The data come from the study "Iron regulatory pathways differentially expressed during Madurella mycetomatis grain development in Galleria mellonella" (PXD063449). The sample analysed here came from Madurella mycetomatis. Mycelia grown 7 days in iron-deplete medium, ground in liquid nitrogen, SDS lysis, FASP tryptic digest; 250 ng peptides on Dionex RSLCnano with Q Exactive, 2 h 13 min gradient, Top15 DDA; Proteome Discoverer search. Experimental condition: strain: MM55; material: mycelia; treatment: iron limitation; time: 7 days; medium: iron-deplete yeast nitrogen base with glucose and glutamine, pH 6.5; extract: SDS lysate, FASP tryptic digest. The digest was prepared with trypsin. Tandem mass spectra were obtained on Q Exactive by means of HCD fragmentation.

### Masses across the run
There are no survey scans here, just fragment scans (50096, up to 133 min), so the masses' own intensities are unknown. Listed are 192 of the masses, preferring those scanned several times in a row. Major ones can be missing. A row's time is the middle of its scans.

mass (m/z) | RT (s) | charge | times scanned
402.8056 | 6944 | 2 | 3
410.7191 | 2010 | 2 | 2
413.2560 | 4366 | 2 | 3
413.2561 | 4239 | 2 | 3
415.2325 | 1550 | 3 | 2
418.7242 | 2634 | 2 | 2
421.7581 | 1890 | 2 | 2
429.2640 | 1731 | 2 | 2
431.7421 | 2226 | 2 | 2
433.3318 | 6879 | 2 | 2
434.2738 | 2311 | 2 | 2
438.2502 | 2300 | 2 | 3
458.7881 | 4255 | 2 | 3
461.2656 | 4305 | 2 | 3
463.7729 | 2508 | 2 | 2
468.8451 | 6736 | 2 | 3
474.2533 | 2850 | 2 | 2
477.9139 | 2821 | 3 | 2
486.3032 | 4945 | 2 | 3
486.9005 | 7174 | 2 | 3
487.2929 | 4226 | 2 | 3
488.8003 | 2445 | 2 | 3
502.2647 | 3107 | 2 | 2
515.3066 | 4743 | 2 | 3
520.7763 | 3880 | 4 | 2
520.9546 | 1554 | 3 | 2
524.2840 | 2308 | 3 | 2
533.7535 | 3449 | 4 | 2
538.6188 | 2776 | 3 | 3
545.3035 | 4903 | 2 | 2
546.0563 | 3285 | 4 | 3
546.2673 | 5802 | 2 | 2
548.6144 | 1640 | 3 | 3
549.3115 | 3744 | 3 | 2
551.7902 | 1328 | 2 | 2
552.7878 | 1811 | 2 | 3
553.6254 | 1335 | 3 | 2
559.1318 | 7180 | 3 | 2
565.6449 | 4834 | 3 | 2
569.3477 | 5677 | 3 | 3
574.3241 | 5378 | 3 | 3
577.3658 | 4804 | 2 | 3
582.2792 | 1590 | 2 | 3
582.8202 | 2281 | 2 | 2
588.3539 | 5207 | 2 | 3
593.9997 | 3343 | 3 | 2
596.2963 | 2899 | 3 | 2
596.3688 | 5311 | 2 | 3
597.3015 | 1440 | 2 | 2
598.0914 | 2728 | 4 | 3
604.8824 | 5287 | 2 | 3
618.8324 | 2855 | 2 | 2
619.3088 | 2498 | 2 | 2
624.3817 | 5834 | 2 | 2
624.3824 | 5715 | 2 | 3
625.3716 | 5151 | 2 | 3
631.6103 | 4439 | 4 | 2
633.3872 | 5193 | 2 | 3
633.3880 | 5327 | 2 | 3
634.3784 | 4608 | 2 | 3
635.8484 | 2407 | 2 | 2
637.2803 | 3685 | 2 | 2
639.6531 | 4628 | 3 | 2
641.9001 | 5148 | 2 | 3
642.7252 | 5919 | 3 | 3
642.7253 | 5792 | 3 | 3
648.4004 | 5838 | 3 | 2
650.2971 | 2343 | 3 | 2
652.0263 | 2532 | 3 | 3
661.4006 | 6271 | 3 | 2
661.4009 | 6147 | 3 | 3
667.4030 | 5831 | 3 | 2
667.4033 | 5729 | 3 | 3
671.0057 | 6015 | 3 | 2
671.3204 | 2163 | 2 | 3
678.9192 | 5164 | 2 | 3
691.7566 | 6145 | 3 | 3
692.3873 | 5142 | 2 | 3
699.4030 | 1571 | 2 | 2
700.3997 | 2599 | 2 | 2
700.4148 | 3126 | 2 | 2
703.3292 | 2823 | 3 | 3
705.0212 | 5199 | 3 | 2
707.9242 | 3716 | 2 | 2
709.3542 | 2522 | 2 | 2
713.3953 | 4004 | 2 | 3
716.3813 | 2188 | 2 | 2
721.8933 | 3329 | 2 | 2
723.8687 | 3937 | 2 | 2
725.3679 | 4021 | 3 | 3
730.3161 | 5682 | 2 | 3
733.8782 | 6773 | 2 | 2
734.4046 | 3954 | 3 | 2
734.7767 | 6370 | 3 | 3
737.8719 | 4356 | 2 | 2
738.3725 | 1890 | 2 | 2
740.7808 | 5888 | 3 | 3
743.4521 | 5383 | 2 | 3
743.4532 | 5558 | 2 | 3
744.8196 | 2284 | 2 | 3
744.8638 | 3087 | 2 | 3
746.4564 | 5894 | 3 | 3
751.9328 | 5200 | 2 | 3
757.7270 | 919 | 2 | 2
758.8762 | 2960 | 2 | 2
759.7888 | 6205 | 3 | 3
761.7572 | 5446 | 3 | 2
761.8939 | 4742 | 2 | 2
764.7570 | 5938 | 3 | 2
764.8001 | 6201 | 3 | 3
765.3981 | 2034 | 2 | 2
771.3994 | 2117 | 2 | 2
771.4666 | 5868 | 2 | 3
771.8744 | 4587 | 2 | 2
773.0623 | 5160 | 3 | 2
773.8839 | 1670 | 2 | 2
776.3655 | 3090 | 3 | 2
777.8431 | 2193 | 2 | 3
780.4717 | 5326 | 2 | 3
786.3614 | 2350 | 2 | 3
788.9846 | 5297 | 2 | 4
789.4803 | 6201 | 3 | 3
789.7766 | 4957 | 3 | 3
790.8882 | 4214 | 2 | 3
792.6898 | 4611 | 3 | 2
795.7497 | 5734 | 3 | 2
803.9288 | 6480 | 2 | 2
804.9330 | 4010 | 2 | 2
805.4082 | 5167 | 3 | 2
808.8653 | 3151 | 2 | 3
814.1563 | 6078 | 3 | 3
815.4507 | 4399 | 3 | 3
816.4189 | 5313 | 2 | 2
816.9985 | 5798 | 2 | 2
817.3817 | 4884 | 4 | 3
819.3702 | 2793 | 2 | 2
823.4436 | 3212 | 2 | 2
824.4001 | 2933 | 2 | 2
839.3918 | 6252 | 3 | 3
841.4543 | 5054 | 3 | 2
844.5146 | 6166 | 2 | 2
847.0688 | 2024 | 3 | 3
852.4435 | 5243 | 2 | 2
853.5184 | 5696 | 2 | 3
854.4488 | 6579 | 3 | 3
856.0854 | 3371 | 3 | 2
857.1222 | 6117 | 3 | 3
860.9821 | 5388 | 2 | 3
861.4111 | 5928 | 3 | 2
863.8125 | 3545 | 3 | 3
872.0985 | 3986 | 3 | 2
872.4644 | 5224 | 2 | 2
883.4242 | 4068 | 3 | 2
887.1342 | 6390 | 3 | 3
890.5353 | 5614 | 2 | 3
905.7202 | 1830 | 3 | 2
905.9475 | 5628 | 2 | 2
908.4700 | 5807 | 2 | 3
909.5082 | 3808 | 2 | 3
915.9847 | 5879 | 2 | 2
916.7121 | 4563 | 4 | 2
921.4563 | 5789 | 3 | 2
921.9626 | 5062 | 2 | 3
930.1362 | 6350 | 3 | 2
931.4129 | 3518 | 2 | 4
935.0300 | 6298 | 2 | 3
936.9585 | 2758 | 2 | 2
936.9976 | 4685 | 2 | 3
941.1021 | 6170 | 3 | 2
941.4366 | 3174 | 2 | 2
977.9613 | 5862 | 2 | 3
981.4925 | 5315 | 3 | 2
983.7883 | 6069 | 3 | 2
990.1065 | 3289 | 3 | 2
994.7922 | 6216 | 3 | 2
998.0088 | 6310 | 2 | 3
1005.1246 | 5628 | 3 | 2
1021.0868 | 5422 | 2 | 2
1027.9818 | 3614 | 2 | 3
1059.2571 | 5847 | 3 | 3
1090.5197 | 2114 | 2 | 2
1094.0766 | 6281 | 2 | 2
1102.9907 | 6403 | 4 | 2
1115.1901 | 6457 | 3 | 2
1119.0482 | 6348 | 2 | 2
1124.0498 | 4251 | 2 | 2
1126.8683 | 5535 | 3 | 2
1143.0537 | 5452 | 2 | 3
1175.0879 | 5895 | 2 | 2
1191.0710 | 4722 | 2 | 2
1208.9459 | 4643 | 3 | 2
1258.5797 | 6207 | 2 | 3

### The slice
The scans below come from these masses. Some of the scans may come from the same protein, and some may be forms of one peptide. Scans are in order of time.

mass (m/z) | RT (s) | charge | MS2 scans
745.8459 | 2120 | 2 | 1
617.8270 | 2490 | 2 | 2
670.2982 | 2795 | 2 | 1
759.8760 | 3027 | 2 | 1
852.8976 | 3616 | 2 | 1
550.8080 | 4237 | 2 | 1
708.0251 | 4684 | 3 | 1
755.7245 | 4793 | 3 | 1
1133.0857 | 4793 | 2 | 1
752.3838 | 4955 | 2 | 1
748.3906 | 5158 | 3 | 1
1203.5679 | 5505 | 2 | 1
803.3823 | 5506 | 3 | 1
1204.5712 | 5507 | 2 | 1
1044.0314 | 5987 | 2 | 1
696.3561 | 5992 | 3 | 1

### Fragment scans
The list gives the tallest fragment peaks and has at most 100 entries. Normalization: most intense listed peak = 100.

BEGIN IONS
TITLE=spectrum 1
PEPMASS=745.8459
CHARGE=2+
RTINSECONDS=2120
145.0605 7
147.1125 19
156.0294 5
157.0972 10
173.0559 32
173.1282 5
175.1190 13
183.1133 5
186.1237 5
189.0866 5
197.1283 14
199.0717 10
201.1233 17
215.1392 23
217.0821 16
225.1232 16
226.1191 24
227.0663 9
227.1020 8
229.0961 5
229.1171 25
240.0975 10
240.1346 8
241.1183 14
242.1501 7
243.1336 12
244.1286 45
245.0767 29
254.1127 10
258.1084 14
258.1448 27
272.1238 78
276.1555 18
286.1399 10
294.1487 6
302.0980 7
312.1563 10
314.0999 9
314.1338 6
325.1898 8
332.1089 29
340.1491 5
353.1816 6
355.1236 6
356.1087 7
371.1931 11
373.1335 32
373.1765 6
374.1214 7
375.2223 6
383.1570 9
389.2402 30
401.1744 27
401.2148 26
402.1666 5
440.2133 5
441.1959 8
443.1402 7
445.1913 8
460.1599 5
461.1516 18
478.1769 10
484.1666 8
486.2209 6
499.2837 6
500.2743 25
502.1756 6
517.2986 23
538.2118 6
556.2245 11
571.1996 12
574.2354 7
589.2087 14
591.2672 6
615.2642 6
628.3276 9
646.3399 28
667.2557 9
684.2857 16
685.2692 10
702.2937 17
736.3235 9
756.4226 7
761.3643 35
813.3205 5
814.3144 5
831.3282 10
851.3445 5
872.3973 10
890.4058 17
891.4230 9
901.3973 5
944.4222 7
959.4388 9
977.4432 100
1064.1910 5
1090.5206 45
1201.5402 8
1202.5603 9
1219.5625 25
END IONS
Fragment assignments: 147.1125: y1+ +K, 276.1555: y2+ +E, 389.2402: y3+ +L, 517.2986: y4+ +Q, 646.3399: y5+ +E, 761.3643: y6+ +D, 890.4058: y7+ +E, 977.4432: y8+ +S, 1090.5206: y9+ +L, 1219.5625: y10+ +E, 173.0559: b2+ +DG, 272.1238: b3+ +V, 258.1448: y2-H2O+, 499.2837: y4-H2O+, 500.2743: y4-NH3+, 628.3276: y5-H2O+, 872.3973: y7-H2O+, 959.4388: y8-H2O+, 1201.5402: y10-H2O+, 254.1127: b3-H2O+, 383.1570: b4-H2O+, 145.0605: a2+, 244.1286: a3+, 157.0972: int GV, 173.1282: int LS-CO, 183.1133: int LS-H2O, 189.0866: int SE-CO, 199.0717: int SE-H2O, 201.1233: int LS, 215.1392: int EL-CO, 217.0821: int SE, 225.1232: int EL-H2O, 227.0663: int ED-H2O, 229.1171: int VE, 240.0975: int EQ-H2O, 242.1501: int QL, 243.1336: int EL, 245.0767: int ED, 258.1084: int EQ, 286.1399: int GVE, 314.0999: int SED-H2O, 332.1089: int SED, 353.1816: int EQL-H2O, 355.1236: int DEQ-H2O, 356.1087: int EDE-H2O, 371.1931: int EQL, 373.1335: int DEQ, 374.1214: int EDE, 445.1913: int LSED, 461.1516: int SEDE, 486.2209: int DEQL, 502.1756: int EDEQ
Peptide call: DGVELSEDEQLEK
Certainty: 0.99

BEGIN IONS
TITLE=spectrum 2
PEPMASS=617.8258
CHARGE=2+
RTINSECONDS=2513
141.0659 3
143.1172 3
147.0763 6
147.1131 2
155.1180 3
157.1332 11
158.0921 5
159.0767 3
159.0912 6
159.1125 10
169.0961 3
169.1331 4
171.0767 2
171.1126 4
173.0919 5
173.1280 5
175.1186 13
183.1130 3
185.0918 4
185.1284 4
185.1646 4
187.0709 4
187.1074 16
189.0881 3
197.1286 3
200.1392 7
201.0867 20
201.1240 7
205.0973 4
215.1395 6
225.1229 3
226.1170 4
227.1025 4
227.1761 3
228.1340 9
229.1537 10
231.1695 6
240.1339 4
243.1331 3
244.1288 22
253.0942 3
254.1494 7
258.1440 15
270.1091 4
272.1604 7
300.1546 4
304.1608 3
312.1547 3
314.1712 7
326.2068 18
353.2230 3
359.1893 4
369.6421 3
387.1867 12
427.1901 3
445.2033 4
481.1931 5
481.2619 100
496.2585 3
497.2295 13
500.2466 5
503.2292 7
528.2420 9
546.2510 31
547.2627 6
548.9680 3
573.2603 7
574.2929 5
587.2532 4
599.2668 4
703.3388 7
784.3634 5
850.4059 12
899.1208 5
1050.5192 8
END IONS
Fragment assignments: 175.1186: y1+ +R, 574.2929: y5+, 703.3388: y6+ +E, 850.4059: y7+ +F, 1050.5192: y9+ +SL, 185.1284: b2+ +AI, 272.1604: b3+ +S, 158.0921: y1-NH3+, 254.1494: b3-H2O+, 157.1332: a2+
Peptide call: AISLFESTNPR
Certainty: 0.85

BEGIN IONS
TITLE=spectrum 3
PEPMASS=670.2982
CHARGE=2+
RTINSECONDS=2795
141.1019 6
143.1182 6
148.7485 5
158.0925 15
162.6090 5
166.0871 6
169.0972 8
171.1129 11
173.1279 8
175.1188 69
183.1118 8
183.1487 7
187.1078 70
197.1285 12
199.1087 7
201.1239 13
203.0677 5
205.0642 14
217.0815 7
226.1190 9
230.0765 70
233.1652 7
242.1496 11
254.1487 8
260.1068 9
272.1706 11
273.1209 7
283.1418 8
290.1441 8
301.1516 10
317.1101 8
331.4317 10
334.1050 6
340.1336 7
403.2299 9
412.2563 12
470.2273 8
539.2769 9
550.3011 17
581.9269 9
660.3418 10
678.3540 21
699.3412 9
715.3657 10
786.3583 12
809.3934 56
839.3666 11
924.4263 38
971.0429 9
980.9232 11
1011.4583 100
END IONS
Fragment assignments: 175.1188: y1+ +R, 290.1441: y2+ +D, 403.2299: y3+ +L, 550.3011: y4+ +F, 678.3540: y5+ +Q, 809.3934: y6+ +M, 924.4263: y7+ +D, 1011.4583: y8+ +S, 230.0765: b3+ +GGD, 158.0925: y1-NH3+, 273.1209: y2-NH3+, 660.3418: y5-H2O+, 169.0972: int VS-H2O, 187.1078: int VS, 203.0677: int SD, 260.1068: int MQ, 334.1050: int SDM
Peptide call: GGDVSDMQFLDR
Certainty: 0.99

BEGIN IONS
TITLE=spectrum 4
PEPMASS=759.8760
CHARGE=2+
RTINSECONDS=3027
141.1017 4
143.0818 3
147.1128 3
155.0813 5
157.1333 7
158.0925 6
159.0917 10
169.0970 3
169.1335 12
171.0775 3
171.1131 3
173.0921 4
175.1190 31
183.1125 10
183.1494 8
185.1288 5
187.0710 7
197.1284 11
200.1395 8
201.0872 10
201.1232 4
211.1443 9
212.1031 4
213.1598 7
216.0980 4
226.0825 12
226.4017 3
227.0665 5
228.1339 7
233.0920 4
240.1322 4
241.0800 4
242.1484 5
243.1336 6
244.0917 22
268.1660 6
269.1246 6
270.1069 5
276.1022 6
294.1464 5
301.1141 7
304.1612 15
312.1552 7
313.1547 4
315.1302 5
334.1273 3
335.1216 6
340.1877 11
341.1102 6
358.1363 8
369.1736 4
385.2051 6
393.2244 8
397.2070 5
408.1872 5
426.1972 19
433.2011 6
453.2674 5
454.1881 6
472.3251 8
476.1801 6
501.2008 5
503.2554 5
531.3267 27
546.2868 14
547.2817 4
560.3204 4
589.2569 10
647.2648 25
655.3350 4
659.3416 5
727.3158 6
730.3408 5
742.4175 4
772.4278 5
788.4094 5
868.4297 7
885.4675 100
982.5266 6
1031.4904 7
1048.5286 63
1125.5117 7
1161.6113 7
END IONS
Fragment assignments: 175.1190: y1+ +R, 304.1612: y2+ +E, 433.2011: y3+ +E, 546.2868: y4+ +I, 788.4094: y6+ +LE, 885.4675: y7+ +P, 1048.5286: y8+ +Y, 1161.6113: y9+ +I, 244.0917: b3+ +GGE, 358.1363: b4+ +N, 158.0925: y1-NH3+, 868.4297: y7-NH3+, 1031.4904: y8-NH3+, 226.0825: b3-H2O+, 341.1102: b4-NH3+, 454.1881: b5-NH3+, 216.0980: a3+, 183.1494: int PL-CO, 187.0710: int GE, 200.1395: int NI-CO, 211.1443: int PL, 228.1339: int NI, 243.1336: int LE, 301.1141: int GEN, 340.1877: int PLE, 453.2674: int PLEI
Peptide call: GGENIYPLEIEER
Certainty: 0.99

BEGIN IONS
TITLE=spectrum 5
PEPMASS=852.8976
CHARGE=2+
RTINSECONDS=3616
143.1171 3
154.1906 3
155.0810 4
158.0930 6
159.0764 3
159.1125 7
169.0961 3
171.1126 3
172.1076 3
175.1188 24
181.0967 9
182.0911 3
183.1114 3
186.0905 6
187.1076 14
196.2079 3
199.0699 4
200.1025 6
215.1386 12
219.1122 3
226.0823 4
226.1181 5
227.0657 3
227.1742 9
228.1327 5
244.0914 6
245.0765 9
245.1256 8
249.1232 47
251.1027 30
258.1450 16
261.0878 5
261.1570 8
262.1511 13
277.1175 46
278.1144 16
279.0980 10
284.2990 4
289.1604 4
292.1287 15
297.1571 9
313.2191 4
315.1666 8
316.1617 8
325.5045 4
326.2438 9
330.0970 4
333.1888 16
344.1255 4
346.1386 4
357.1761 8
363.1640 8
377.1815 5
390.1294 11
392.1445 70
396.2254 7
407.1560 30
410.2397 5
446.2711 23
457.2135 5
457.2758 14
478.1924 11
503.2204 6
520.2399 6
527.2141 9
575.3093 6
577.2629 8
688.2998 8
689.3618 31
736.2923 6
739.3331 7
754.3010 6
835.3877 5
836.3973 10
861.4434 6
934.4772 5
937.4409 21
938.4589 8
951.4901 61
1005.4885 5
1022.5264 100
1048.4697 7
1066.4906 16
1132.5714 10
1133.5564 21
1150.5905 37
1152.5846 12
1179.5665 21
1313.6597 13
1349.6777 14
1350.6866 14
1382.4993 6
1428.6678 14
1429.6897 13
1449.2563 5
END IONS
Fragment assignments: none made
Peptide call: none found

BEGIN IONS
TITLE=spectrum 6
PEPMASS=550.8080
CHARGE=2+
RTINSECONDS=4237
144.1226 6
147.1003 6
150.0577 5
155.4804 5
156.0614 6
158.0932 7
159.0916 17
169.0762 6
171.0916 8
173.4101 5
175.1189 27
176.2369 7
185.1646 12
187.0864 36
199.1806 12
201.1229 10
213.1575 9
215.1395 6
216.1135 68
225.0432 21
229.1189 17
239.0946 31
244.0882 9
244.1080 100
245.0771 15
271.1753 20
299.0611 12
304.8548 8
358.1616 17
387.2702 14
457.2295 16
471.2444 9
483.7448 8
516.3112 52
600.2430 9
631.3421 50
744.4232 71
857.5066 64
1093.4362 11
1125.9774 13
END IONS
Fragment assignments: 175.1189: y1+ +R, 387.2702: y3+ +VI, 516.3112: y4+ +E, 631.3421: y5+ +D, 744.4232: y6+ +L, 857.5066: y7+ +I, 244.1080: b2+ +GW, 158.0932: y1-NH3+, 271.1753: y2-NH3+, 216.1135: a2+, 185.1646: int VI-CO, 201.1229: int LD-CO, 213.1575: int VI, 229.1189: int LD, 245.0771: int DE, 358.1616: int LDE, 457.2295: int LDEV, 471.2444: int ILDE, 159.0916: immonium W
Peptide call: GWILDEVIR
Certainty: 0.99

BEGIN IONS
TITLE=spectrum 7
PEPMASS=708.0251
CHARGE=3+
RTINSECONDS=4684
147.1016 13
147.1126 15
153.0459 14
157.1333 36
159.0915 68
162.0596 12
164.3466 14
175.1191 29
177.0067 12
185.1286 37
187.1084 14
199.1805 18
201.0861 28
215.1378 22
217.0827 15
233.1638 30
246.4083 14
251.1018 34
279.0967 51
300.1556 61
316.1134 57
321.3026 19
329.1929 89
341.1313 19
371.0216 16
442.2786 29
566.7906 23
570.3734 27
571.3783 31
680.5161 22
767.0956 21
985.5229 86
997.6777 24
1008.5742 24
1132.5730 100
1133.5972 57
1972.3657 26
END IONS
Fragment assignments: 175.1191: y1+ +R, 329.1929: y3+ +PG, 442.2786: y4+ +L, 570.3734: y5+ +K, 985.5229: y9+, 185.1286: b2+ +LA, 300.1556: b3+ +D, 157.1333: a2+, 201.0861: int AE, 251.1018: int DY-CO, 279.0967: int DY, 316.1134: int AED, 159.0915: immonium W
Peptide call: LADYIAEDVFGGWDKLPGR
Certainty: 0.90

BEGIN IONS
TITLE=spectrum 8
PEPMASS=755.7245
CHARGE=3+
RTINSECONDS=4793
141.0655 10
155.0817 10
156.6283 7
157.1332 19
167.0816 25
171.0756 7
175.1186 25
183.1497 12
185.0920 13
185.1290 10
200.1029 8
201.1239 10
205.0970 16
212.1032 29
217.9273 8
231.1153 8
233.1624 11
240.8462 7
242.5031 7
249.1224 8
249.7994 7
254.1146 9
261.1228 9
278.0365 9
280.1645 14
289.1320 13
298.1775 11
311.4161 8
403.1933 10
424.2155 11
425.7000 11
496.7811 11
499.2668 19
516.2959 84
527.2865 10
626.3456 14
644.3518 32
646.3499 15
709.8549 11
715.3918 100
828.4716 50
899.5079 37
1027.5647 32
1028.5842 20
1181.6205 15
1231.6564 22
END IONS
Fragment assignments: 175.1186: y1+ +R, 516.2959: y4+ +PIM, 644.3518: y5+ +Q, 715.3918: y6+ +A, 828.4716: y7+ +L, 899.5079: y8+ +A, 1027.5647: y10+ +GA, 1231.6564: y12+ +GF, 289.1320: y2-NH3+, 499.2668: y4-NH3+, 141.0655: b2-H2O+, 212.1032: b3-H2O+, 157.1332: int LA-CO, 167.0816: int SP-H2O, 185.0920: int SP, 185.1290: int LA, 200.1029: int AQ, 201.1239: int SL, 205.0970: int GF, 249.1224: int FT, 280.1645: int PSL-H2O, 298.1775: int PSL
Peptide call: GTAFTSPSLATGFGAALAQPIMR
Certainty: 0.90

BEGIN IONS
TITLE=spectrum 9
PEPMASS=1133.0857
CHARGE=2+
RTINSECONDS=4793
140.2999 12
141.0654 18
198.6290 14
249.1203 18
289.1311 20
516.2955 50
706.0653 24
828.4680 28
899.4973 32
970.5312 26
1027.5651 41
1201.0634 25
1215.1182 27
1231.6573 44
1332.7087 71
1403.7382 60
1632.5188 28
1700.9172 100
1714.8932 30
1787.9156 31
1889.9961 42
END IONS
Same neutral mass as scan 8, at another charge and at about the same time. Shared peaks include scan 8's y4+, y7+, y8+, y10+ and y12+.
Fragment assignments: 516.2955: y4+, 828.4680: y7+ +LAQ, 899.4973: y8+ +A, 970.5312: y9+ +A, 1027.5651: y10+ +G, 1231.6573: y12+ +GF, 1332.7087: y13+ +T, 1403.7382: y14+ +A, 1700.9172: y17+ +PSL, 1787.9156: y18+ +S, 289.1311: y2-NH3+, 141.0654: b2-H2O+, 249.1203: int FT
Peptide call: GTAFTSPSLATGFGAALAQPIMR
Certainty: 0.90

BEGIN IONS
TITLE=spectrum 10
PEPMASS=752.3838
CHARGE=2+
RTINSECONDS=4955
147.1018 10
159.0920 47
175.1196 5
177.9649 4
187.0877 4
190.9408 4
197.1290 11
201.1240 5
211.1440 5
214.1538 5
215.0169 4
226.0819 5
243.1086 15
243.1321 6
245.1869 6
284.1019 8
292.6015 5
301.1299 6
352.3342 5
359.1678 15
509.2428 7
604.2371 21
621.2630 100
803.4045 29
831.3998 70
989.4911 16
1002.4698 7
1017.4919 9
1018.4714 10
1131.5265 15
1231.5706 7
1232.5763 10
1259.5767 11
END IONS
Fragment assignments: 245.1869: y2+ +IL, 359.1678: b3+ +RSD, 621.2630: b5+ +FD, 831.3998: b7+ +PL, 1017.4919: b8+ +W, 509.2428: b8++, 1131.5265: b9+ +N, 1259.5767: b10+ +Q, 604.2371: b5-NH3+, 803.4045: a7+, 989.4911: a8+, 211.1440: int PL, 243.1086: int NQ, 301.1299: int WN, 159.0920: immonium W
Peptide call: RSDFDPLWNQIL
Certainty: 0.99

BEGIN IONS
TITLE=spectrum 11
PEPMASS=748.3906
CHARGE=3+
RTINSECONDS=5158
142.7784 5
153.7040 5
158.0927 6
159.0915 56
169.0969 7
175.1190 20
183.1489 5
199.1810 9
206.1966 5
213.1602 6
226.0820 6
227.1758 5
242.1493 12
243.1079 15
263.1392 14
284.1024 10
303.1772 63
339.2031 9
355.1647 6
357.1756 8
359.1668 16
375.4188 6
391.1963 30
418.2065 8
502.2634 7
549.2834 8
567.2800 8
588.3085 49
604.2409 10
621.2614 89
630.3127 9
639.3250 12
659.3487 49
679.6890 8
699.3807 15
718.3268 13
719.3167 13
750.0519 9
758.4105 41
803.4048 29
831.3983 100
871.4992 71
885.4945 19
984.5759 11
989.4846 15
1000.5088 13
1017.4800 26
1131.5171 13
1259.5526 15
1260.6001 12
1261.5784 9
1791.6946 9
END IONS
Relative to scan 10, the neutral mass is about 739.40 Da heavier. Recurring here: scan 10's b3+, b5+, b7+, b8+ and b9+. Shifted by that mass: scan 10's y2+ to 984.5759 (y10+ here).
Fragment assignments: 175.1190: y1+ +R, 303.1772: y3+ +GA, 418.2065: y4+ +D, 588.3085: y6+ +GL, 659.3487: y7+ +A, 758.4105: y8+ +V, 871.4992: y9+ +L, 984.5759: y10+ +I, 1000.5088: y18++, 359.1668: b3+ +RSD, 621.2614: b5+ +FD, 718.3268: b6+ +P, 831.3983: b7+ +L, 1017.4800: b8+ +W, 1131.5171: b9+ +N, 158.0927: y1-NH3+, 604.2409: b5-NH3+, 803.4048: a7+, 989.4846: a8+, 199.1810: int IL-CO, 213.1602: int LV, 227.1758: int IL, 242.1493: int QI, 243.1079: int NQ, 357.1756: int AGLD, 639.3250: int PLWNQ, 159.0915: immonium W
Peptide call: RSDFDPLWNQILVAGLDGAR
Certainty: 0.99

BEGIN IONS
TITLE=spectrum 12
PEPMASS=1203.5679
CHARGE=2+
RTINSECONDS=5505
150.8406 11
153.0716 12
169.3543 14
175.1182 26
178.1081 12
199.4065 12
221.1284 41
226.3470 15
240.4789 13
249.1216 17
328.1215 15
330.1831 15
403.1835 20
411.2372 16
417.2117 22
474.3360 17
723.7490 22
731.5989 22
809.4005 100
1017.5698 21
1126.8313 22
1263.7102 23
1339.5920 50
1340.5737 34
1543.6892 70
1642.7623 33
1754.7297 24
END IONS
Fragment assignments: 175.1182: y1+ +R, 809.4005: y6+, 1339.5920: y12+, 1543.6892: y14+ +GF, 1642.7623: y15+ +V, 249.1216: b2+ +TF, 221.1284: a2+, 403.1835: int DTSV
Peptide call: TFLDTSVVGFGGDVSDMQFLDR
Certainty: 0.90

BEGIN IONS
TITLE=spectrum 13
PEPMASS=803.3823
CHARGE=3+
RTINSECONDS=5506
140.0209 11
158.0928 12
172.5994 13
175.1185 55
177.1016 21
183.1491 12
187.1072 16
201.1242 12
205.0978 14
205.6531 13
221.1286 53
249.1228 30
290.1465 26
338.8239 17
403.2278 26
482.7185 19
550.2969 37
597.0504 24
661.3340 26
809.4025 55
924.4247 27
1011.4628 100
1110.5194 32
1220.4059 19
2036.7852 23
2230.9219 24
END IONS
Fragment assignments: 175.1185: y1+ +R, 290.1465: y2+ +D, 403.2278: y3+ +L, 550.2969: y4+ +F, 809.4025: y6+ +MQ, 924.4247: y7+ +D, 1011.4628: y8+ +S, 1110.5194: y9+ +V, 249.1228: b2+ +TF, 158.0928: y1-NH3+, 661.3340: y5-NH3+, 221.1286: a2+, 177.1016: int GF-CO, 187.1072: int SV, 205.0978: int GF
Peptide call: TFLDTSVVGFGGDVSDMQFLDR via the M+2 peak
Certainty: 0.90

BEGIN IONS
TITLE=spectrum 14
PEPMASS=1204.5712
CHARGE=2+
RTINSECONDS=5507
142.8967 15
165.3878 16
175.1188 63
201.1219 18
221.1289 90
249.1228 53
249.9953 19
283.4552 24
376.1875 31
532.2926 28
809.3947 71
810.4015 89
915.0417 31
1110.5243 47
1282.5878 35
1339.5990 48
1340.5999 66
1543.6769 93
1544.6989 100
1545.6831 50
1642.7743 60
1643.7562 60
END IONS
Fragment assignments: 175.1188: y1+ +R, 809.3947: y6+, 1110.5243: y9+ +VSD, 1282.5878: y11+ +GD, 1339.5990: y12+ +G, 1543.6769: y14+ +GF, 1642.7743: y15+ +V, 249.1228: b2+ +TF, 532.2926: y4-H2O+, 221.1289: a2+, 376.1875: int FLD, 810.4015: y6+ iso1, 1340.5999: y12+ iso1
Peptide call: TFLDTSVVGFGGDVSDMQFLDR via the M+2 peak
Certainty: 0.90

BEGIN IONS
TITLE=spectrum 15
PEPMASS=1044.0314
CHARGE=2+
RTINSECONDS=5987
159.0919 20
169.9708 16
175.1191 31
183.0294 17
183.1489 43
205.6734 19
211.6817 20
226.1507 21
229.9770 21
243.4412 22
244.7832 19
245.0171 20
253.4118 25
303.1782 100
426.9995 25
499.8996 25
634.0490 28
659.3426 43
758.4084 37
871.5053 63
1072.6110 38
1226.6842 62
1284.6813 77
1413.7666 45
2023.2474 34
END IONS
Against scan 11, this peptide measures about 156.10 Da lighter. The peaks in common include scan 11's y1+, y3+, y7+, y8+ and y9+.
Fragment assignments: 175.1191: y1+ +R, 303.1782: y3+ +GA, 659.3426: y7+, 758.4084: y8+ +V, 871.5053: y9+ +L, 1226.6842: y12+ +NQI, 159.0919: immonium W
Peptide call: SDFDPLWNQILVAGLDGAR
Certainty: 0.90

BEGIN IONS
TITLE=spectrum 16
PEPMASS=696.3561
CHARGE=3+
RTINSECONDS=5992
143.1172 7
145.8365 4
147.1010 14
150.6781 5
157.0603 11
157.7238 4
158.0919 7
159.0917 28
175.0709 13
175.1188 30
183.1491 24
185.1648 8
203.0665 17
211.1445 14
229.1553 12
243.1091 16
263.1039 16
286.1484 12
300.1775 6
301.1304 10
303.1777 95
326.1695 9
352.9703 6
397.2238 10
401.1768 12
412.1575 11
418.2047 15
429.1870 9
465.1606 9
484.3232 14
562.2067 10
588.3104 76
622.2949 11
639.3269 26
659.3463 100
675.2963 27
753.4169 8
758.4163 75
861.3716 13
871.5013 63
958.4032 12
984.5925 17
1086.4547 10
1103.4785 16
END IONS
Same neutral mass as scan 15, at another charge and at about the same time. Shared peaks include that scan's y1+, y3+, y7+, y8+ and y9+.
Fragment assignments: 175.1188: y1+ +R, 303.1777: y3+ +GA, 418.2047: y4+ +D, 588.3104: y6+ +GL, 659.3463: y7+ +A, 758.4163: y8+ +V, 871.5013: y9+ +L, 984.5925: y10+ +I, 203.0665: b2+ +SD, 465.1606: b4+ +FD, 675.2963: b6+ +PL, 861.3716: b7+ +W, 1103.4785: b9+ +NQ, 158.0919: y1-NH3+, 286.1484: y3-NH3+, 401.1768: y4-NH3+, 958.4032: b8-NH3+, 1086.4547: b9-NH3+, 175.0709: a2+, 183.1491: int PL-CO, 211.1445: int PL, 243.1091: int NQ, 263.1039: int DF, 301.1304: int WN, 326.1695: int DPL, 397.2238: int PLW, 429.1870: int WNQ, 639.3269: int PLWNQ, 159.0917: immonium W
Peptide call: SDFDPLWNQILVAGLDGAR
Certainty: 0.99

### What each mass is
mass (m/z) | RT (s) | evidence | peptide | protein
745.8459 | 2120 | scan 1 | DGVELSEDEQLEK | Proteasome subunit beta (A0A175VX63)
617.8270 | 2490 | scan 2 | AISLFESTNPR | Selenoprotein O (A0A175WCH4)
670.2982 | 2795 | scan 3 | GGDVSDMQFLDR | Proteasome subunit beta (A0A175VX63)
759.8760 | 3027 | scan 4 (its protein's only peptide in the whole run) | GGENIYPLEIEER | Acyl-CoA synthetase YngI (A0A175W7Z1) (rests on one peptide)
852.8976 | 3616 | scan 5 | unlabelled | -
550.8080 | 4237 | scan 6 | GWILDEVIR | Selenoprotein O (A0A175WCH4)
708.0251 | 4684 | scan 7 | LADYIAEDVFGGWDKLPGR | Selenoprotein O (A0A175WCH4)
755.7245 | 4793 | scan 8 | GTAFTSPSLATGFGAALAQPIMR | Proteasome subunit beta (A0A175VX63)
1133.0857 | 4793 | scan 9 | GTAFTSPSLATGFGAALAQPIMR | Proteasome subunit beta (A0A175VX63)
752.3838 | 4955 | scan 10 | RSDFDPLWNQIL | Proteasome subunit beta (A0A175VX63)
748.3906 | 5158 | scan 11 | RSDFDPLWNQILVAGLDGAR | Proteasome subunit beta (A0A175VX63)
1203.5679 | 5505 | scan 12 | TFLDTSVVGFGGDVSDMQFLDR | Proteasome subunit beta (A0A175VX63)
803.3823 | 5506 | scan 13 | TFLDTSVVGFGGDVSDMQFLDR via the M+2 peak | Proteasome subunit beta (A0A175VX63)
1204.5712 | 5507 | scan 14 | TFLDTSVVGFGGDVSDMQFLDR via the M+2 peak | Proteasome subunit beta (A0A175VX63)
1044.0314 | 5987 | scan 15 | SDFDPLWNQILVAGLDGAR | Proteasome subunit beta (A0A175VX63)
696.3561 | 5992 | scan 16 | SDFDPLWNQILVAGLDGAR | Proteasome subunit beta (A0A175VX63)

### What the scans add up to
- Scans 1, 3, 8, 9, 10, 11, 12, 13, 14, 15 and 16: 7 peptides of Proteasome subunit beta (MMYC01_206302, A0A175VX63). These scans cover residues 76-97, 152-171, 182-204 and 251-263 of its 280 residues.
- Scans 2, 6 and 7: 3 peptides of Selenoprotein O (MMYC01_201391, A0A175WCH4). These scans cover residues 175-185, 285-303 and 604-612 of its 675 residues.